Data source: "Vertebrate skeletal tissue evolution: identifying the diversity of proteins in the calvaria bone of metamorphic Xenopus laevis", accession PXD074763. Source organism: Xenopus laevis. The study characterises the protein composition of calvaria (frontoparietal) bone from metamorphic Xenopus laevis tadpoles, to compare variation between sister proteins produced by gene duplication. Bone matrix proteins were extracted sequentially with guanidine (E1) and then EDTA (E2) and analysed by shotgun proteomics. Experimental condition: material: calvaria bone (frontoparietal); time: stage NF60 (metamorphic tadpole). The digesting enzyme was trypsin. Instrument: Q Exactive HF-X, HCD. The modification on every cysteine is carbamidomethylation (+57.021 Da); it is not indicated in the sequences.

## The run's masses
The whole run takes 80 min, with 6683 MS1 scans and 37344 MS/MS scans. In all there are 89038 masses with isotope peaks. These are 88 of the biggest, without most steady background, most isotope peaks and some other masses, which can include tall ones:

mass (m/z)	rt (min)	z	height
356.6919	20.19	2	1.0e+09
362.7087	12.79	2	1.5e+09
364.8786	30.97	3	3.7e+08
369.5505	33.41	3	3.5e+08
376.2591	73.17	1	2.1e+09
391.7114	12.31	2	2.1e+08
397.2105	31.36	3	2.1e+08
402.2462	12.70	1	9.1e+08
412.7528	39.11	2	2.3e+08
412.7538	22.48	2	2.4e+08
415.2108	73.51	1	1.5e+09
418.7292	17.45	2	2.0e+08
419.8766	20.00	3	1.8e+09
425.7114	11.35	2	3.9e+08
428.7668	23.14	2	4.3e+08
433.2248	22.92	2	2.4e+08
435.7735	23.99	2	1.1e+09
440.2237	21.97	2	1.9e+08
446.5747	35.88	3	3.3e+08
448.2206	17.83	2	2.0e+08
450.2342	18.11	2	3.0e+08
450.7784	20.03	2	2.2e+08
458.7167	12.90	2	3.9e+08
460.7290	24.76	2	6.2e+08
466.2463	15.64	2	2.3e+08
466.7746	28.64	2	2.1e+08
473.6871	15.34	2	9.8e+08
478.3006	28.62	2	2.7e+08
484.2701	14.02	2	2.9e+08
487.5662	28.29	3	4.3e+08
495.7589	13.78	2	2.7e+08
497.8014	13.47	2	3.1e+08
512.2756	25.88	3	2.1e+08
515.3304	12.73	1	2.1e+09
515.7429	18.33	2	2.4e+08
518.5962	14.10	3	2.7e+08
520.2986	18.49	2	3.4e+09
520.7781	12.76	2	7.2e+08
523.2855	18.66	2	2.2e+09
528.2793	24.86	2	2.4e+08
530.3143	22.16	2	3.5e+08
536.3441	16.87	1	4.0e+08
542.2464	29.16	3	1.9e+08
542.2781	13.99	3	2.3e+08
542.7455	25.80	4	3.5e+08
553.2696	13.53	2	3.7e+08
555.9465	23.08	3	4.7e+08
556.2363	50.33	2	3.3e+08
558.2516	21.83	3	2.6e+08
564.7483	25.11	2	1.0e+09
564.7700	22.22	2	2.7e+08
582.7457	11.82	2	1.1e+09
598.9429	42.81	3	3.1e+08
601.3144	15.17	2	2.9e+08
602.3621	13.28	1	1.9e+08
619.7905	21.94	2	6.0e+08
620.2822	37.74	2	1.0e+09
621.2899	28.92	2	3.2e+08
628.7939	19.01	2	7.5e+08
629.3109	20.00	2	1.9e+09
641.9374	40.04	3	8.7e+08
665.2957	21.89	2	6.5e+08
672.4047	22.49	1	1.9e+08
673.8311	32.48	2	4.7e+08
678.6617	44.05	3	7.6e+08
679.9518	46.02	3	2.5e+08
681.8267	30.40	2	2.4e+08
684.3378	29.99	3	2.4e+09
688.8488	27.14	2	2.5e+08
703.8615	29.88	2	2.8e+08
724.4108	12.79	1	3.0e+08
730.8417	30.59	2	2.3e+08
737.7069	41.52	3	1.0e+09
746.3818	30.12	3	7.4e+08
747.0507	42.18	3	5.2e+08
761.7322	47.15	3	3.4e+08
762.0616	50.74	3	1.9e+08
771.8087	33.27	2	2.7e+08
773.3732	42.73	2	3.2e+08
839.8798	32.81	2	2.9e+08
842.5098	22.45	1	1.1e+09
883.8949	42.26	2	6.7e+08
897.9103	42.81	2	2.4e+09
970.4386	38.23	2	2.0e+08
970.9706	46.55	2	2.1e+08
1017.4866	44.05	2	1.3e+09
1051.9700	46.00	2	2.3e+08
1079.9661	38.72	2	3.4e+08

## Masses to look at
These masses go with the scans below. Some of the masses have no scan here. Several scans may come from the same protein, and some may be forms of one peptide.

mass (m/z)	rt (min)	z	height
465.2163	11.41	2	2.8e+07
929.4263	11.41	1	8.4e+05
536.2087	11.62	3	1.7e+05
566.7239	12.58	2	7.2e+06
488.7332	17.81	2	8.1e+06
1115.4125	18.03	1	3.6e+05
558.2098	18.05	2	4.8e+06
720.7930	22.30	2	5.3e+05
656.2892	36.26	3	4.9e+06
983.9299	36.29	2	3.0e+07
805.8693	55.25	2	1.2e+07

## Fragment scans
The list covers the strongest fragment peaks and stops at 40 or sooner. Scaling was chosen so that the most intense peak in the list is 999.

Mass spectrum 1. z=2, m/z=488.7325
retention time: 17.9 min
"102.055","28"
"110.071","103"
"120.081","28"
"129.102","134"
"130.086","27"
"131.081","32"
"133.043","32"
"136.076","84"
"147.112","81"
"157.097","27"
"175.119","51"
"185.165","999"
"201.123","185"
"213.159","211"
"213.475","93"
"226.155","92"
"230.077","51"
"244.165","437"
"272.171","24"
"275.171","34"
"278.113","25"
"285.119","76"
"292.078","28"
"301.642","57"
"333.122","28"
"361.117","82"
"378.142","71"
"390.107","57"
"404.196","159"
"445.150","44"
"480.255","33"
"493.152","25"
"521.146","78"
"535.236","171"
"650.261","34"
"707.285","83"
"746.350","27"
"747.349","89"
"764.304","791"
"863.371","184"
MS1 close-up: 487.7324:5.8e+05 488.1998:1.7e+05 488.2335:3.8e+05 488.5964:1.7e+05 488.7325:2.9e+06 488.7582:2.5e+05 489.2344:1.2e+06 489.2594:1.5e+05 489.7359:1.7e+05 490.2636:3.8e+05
Peaks accounted for: y1 +K at 147.112, y2 +P at 244.165, y3 +C at 404.196, y4 +M at 535.236, y5 +D at 650.261, y6 +G at 707.285, y7 +G at 764.304, y8 +V at 863.371, b2 +IV at 213.159, y1-18 at 129.102, y1-17 at 130.086, y2-18 at 226.155, a2 at 185.165, int VG at 157.097, int GGD at 230.077, int MC at 292.078, int GGDM at 361.117, imm C(cam) at 133.043
First choice: IVGGDMCPK
Posterior probability: 0.99
From: Coagulation factor VII (XELAEV_18015590mg, A0A974DIP7)

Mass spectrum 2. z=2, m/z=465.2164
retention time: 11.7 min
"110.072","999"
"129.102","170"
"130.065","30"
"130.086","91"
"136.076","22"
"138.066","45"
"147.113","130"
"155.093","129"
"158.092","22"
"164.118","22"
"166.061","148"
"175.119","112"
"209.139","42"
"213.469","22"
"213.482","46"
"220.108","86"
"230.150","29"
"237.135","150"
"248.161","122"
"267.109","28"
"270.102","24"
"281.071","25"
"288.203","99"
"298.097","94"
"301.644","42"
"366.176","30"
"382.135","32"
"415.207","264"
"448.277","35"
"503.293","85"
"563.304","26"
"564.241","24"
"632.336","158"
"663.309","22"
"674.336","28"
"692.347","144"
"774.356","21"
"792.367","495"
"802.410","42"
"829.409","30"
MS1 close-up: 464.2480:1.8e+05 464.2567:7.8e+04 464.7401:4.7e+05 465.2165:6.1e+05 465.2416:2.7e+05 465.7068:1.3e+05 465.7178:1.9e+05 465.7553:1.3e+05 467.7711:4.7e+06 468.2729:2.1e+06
Peaks accounted for: y1 +R at 175.119, y2 +L at 288.203, y4 +TN at 503.293, y5 +E at 632.336, y6 +C at 792.367, b2 +HC at 298.097, y1-17 at 158.092, y6-18 at 774.356, a2 at 270.102, imm H at 110.072
First choice: HCETNLR
Posterior probability: 0.99
From: Coagulation factor VII (XELAEV_18015590mg, A0A974DIP7)

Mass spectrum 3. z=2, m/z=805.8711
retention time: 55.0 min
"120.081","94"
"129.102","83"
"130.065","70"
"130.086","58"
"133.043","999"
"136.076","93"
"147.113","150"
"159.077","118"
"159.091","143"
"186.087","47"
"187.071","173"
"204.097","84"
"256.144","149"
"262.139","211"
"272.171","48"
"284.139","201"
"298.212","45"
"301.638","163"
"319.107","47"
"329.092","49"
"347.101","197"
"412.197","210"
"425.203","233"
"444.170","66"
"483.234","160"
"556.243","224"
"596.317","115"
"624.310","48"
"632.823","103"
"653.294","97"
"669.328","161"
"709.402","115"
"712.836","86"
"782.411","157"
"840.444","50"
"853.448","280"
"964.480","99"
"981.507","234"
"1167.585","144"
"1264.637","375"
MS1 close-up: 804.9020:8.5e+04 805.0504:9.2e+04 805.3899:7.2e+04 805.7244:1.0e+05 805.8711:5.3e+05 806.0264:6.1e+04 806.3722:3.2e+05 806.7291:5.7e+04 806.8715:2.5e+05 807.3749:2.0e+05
Peaks accounted for: y1 +K at 147.113, y2 +D at 262.139, y3 +Y at 425.203, y4 +M at 556.243, y5 +L at 669.328, y6 +L at 782.411, y7 +A at 853.448, y8 +Q at 981.507, y9 +W at 1167.585, y10 +P at 1264.637, y10^2 at 632.823, y11^2 +C at 712.836, b2 +GE at 187.071, b3 +C at 347.101, y1-18 at 129.102, y1-17 at 130.086, y8-17 at 964.480, y10-17^2 at 624.310, b3-18 at 329.092, a2 at 159.077, a3 at 319.107, int PW-28 at 256.144, int PW at 284.139, int ALL at 298.212, int PWQ at 412.197, int CPW at 444.170, int PWQA at 483.234, int PWQAL at 596.317, int PWQALL at 709.402, imm C(cam) at 133.043, imm Y at 136.076, imm W at 159.091
First choice: GECPWQALLMYDK
Posterior probability: 0.99
From: Coagulation factor VII (XELAEV_18015590mg, A0A974DIP7)

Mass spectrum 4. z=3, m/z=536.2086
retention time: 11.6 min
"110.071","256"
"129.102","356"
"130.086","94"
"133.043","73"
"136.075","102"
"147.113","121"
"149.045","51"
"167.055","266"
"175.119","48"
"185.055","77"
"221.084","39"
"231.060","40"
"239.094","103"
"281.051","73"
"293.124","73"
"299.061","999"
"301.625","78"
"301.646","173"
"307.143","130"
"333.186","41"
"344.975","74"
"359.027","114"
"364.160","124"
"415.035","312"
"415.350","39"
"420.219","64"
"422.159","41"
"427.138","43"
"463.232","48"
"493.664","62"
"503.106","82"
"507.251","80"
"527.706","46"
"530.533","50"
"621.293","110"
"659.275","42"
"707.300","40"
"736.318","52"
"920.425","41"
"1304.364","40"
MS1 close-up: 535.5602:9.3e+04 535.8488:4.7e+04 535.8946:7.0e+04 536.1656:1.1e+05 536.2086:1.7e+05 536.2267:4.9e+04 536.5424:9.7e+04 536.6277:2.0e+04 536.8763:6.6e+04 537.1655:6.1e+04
Peaks accounted for: y1 +R at 175.119, y3 +TG at 333.186, y4 +S at 420.219, y5 +S at 507.251, y6 +N at 621.293, y7 +D at 736.318, y11^2 at 659.275, b3 +CEH at 427.138, b7^2 at 493.664, a1 at 133.043, parent-17^3 at 530.533, imm H at 110.071
First choice: CEHFCHDNSSTGR
Posterior probability: 0.99
From: Coagulation factor VII (XELAEV_18015590mg, A0A974DIP7)

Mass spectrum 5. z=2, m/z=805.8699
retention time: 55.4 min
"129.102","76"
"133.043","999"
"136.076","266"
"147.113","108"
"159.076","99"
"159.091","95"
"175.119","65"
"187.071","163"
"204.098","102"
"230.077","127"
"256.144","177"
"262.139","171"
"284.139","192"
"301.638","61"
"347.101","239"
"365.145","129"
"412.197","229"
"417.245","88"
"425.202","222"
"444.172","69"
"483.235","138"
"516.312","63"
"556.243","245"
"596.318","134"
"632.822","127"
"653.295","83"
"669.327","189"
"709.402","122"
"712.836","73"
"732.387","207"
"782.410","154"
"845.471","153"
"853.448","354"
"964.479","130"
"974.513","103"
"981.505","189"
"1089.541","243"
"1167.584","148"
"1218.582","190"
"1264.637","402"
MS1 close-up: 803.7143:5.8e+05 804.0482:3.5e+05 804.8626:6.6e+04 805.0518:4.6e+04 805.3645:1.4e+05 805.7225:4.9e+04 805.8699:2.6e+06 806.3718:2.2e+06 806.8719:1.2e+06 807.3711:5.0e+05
Same precursor as scan 3 and at about the same time. Recurring here: that scan's y5, y6, y7, y8, y9, y10, y10^2 and y11^2.
Peaks accounted for: y1 +K at 147.113, y2 +D at 262.139, y3 +Y at 425.202, y4 +M at 556.243, y5 +L at 669.327, y6 +L at 782.410, y7 +A at 853.448, y8 +Q at 981.505, y9 +W at 1167.584, y10 +P at 1264.637, y10^2 at 632.822, y11^2 +C at 712.836, b2 +GE at 187.071, b3 +C at 347.101, y1-18 at 129.102, y8-17 at 964.479, a2 at 159.076, int PW-28 at 256.144, int PW at 284.139, int PWQ at 412.197, int CPW at 444.172, int PWQA at 483.235, int PWQAL at 596.318, int PWQALL at 709.402, imm C(cam) at 133.043, imm Y at 136.076, imm W at 159.091
First choice: GECPWQALLMYDK
Posterior probability: 0.99
From: Coagulation factor VII (XELAEV_18015590mg, A0A974DIP7)

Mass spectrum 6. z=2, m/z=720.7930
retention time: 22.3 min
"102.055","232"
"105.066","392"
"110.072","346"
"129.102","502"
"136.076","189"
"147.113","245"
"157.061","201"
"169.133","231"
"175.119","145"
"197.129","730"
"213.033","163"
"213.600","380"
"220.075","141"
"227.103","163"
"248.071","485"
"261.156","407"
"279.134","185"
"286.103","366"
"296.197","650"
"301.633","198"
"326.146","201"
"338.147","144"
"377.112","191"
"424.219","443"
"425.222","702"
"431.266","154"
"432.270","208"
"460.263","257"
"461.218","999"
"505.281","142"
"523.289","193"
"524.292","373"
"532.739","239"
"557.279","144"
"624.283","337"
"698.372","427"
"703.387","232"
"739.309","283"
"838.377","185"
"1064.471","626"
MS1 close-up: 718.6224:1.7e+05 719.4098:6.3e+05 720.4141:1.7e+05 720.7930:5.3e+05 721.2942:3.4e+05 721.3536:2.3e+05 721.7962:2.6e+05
Peaks accounted for: y1 +K at 147.113, y4 +PCG at 461.218, y5 +Y at 624.283, y6 +D at 739.309, y7 +V at 838.377, y9 +PE at 1064.471, y9^2 at 532.739, b2 +SC at 248.071, b3 +E at 377.112, y1-18 at 129.102, a2 at 220.075, imm E at 102.055, imm Y at 136.076
First choice: SCEPEVDYPCGK
Posterior probability: 0.99
From: Coagulation factor VII (XELAEV_18015590mg, A0A974DIP7)

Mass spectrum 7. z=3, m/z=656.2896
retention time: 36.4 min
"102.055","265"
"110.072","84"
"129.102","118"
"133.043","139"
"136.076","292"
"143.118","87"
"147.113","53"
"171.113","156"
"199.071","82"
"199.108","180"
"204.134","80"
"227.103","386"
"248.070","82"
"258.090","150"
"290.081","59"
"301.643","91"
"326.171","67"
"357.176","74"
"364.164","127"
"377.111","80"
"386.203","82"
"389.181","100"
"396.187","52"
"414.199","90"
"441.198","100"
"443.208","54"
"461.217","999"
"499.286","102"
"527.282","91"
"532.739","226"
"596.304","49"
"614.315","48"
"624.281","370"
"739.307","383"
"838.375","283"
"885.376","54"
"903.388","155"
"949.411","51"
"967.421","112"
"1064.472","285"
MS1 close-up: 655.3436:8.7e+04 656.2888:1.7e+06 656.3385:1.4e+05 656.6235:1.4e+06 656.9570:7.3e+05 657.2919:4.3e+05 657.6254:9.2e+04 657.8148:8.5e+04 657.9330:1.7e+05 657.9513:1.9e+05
Relative to scan 6, this peptide measures about 526.28 Da heavier. Recurring here: scan 6's y1, y4, y5, y6, y7, y9 and y9^2. Shifted by that mass: that scan's b3 to 903.388 (b9 here).
Peaks accounted for: y1 +K at 147.113, y2 +G at 204.134, y3 +C at 364.164, y4 +P at 461.217, y5 +Y at 624.281, y6 +D at 739.307, y7 +V at 838.375, y8 +E at 967.421, y9 +P at 1064.472, y9^2 at 532.739, b2 +LG at 171.113, b4 +AD at 357.176, b5 +G at 414.199, b6 +L at 527.282, b7 +S at 614.315, b9 +CE at 903.388, y1-18 at 129.102, y4-18 at 443.208, y8-18 at 949.411, b5-18 at 396.187, b7-18 at 596.304, b9-18 at 885.376, a2 at 143.118, a5 at 386.203, a6 at 499.286, int EP-28 at 199.108, int EP at 227.103, int SC at 248.070, int PC at 258.090, int CE at 290.081, int PEV at 326.171, int SCE at 377.111, int PEVD at 441.198, imm E at 102.055, imm C(cam) at 133.043, imm Y at 136.076
First choice: LGADGLSCEPEVDYPCGK
Posterior probability: 0.99
From: Coagulation factor VII (XELAEV_18015590mg, A0A974DIP7)

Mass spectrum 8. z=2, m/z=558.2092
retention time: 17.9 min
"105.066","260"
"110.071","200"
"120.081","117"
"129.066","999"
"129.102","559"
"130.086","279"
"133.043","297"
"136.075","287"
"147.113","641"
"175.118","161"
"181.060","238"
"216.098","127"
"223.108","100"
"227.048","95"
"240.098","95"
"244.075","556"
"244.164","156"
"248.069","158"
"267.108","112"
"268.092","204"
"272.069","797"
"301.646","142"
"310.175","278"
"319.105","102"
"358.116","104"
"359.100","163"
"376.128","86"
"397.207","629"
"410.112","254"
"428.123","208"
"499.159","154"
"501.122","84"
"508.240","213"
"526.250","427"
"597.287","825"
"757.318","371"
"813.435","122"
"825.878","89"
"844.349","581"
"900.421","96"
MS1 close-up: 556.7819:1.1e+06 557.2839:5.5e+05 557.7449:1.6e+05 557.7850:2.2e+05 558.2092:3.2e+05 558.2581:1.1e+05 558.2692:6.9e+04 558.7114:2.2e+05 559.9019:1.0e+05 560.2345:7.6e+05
Peaks accounted for: y1 +K at 147.113, y2 +Y at 310.175, y3 +S at 397.207, y4 +E at 526.250, y5 +A at 597.287, y6 +C at 757.318, y7 +S at 844.349, b2 +(pyro)-QC at 272.069, b3 +S at 359.100, y1-18 at 129.102, y1-17 at 130.086, y4-18 at 508.240, b4-18 at 501.122, a2 at 244.075, int CS at 248.069, int SCA at 319.105, imm C(cam) at 133.043, imm Y at 136.075
First choice: (pyro)-QCSCAESYK
Posterior probability: 0.99
From: Coagulation factor VII (XELAEV_18015590mg, A0A974DIP7)

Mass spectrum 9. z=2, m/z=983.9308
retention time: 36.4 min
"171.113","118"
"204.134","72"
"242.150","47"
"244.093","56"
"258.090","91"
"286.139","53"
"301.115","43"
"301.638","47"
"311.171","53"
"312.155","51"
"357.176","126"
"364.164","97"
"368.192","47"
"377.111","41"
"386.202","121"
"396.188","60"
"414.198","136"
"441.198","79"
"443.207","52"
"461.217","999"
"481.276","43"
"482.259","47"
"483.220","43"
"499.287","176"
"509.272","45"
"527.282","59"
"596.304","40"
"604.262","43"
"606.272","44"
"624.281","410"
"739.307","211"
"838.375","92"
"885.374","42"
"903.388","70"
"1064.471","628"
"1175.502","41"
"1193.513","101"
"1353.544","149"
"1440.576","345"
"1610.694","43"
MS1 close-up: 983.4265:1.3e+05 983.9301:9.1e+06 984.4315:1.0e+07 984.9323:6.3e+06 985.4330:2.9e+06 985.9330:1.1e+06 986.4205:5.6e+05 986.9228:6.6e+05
The same neutral mass as scan 7, in a different charge state and at about the same time. Recurring here: scan 7's b9, y2, y3, y4, y5, y6, y7 and y9.
Peaks accounted for: y2 +GK at 204.134, y3 +C at 364.164, y4 +P at 461.217, y5 +Y at 624.281, y6 +D at 739.307, y7 +V at 838.375, y9 +PE at 1064.471, y10 +E at 1193.513, y11 +C at 1353.544, y12 +S at 1440.576, y14 +GL at 1610.694, b2 +LG at 171.113, b3 +A at 242.150, b4 +D at 357.176, b5 +G at 414.198, b6 +L at 527.282, b9 +SCE at 903.388, y4-18 at 443.207, y10-18 at 1175.502, b5-18 at 396.188, b6-18 at 509.272, b7-18 at 596.304, b9-18 at 885.374, a5 at 386.202, a6 at 499.287, int GAD at 244.093, int PC at 258.090, int DGL at 286.139, int GADG at 301.115, int SCE at 377.111, int PEVD at 441.198, int PEVDY at 604.262
First choice: LGADGLSCEPEVDYPCGK
Posterior probability: 0.99
From: Coagulation factor VII (XELAEV_18015590mg, A0A974DIP7)

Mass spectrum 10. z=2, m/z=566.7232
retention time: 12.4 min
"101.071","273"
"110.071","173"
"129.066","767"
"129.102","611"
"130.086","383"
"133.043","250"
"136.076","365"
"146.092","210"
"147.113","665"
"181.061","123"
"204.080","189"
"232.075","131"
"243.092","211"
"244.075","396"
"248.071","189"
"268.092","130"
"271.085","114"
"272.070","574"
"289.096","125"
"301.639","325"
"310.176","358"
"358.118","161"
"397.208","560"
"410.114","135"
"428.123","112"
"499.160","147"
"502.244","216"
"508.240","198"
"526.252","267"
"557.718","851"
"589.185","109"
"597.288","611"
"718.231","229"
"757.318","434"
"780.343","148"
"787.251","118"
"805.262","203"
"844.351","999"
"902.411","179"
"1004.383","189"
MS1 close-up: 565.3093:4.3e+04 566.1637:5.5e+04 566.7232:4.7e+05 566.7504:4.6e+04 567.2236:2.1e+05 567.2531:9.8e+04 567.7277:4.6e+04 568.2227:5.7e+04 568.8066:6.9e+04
Compared with scan 8, this peptide measures about 17.03 Da heavier. The peaks in common include that scan's y1, y2, y3, y4, y5, y6 and y7. Moved by the same mass: scan 8's b2 to 289.096.
Peaks accounted for: y1 +K at 147.113, y2 +Y at 310.176, y3 +S at 397.208, y4 +E at 526.252, y5 +A at 597.288, y6 +C at 757.318, y7 +S at 844.351, y8 +C at 1004.383, b2 +QC at 289.096, y1-18 at 129.102, y1-17 at 130.086, y4-18 at 508.240, b2-18 at 271.085, b2-17 at 272.070, b3-18 at 358.118, b5-18 at 589.185, b6-18 at 718.231, b7-18 at 805.262, a1 at 101.071, parent-18^2 at 557.718, int CA-28 at 204.080, int CA at 232.075, int CS at 248.071, imm C(cam) at 133.043, imm Y at 136.076
First choice: QCSCAESYK
Posterior probability: 0.99
From: Coagulation factor VII (XELAEV_18015590mg, A0A974DIP7)

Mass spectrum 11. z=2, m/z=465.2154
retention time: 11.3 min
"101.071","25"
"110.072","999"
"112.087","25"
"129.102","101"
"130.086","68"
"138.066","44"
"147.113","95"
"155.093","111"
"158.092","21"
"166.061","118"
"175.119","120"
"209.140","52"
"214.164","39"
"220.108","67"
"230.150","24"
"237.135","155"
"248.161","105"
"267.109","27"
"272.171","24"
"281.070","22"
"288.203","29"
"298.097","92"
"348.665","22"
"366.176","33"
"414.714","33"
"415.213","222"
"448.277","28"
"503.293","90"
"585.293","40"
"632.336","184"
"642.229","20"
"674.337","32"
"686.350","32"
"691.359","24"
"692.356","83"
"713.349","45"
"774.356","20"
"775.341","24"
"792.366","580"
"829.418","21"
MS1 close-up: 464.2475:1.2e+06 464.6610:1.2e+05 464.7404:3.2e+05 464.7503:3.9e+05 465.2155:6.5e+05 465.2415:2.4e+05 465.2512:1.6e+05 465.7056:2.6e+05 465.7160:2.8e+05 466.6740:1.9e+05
Same precursor as scan 2 and at about the same time. Shared peaks include that scan's b2, y1, y2, y4, y5 and y6.
Peaks accounted for: y1 +R at 175.119, y2 +L at 288.203, y4 +TN at 503.293, y5 +E at 632.336, y6 +C at 792.366, b2 +HC at 298.097, b5 +ETN at 642.229, y1-17 at 158.092, y6-18 at 774.356, y6-17 at 775.341, imm H at 110.072, imm R-17 at 112.087
First choice: HCETNLR
Posterior probability: 0.99
From: Coagulation factor VII (XELAEV_18015590mg, A0A974DIP7)

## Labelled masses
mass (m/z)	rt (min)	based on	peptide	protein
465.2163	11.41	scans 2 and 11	HCETNLR	Coagulation factor VII (A0A974DIP7)
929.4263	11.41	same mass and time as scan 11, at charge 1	HCETNLR	Coagulation factor VII (A0A974DIP7)
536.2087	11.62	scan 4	CEHFCHDNSSTGR	Coagulation factor VII (A0A974DIP7)
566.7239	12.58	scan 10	QCSCAESYK	Coagulation factor VII (A0A974DIP7)
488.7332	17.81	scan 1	IVGGDMCPK	Coagulation factor VII (A0A974DIP7)
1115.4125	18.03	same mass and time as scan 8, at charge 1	(pyro)-QCSCAESYK	Coagulation factor VII (A0A974DIP7)
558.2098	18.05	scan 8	(pyro)-QCSCAESYK	Coagulation factor VII (A0A974DIP7)
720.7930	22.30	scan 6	SCEPEVDYPCGK	Coagulation factor VII (A0A974DIP7)
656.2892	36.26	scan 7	LGADGLSCEPEVDYPCGK	Coagulation factor VII (A0A974DIP7)
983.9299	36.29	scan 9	LGADGLSCEPEVDYPCGK	Coagulation factor VII (A0A974DIP7)
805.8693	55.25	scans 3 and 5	GECPWQALLMYDK	Coagulation factor VII (A0A974DIP7)

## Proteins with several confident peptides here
- Scans 1, 2, 3, 4, 5, 6, 7, 8, 9, 10 and 11: 7 peptides of Coagulation factor VII (XELAEV_18015590mg, A0A974DIP7). These scans cover residues 142-148, 160-199 and 212-233 of its 452 residues.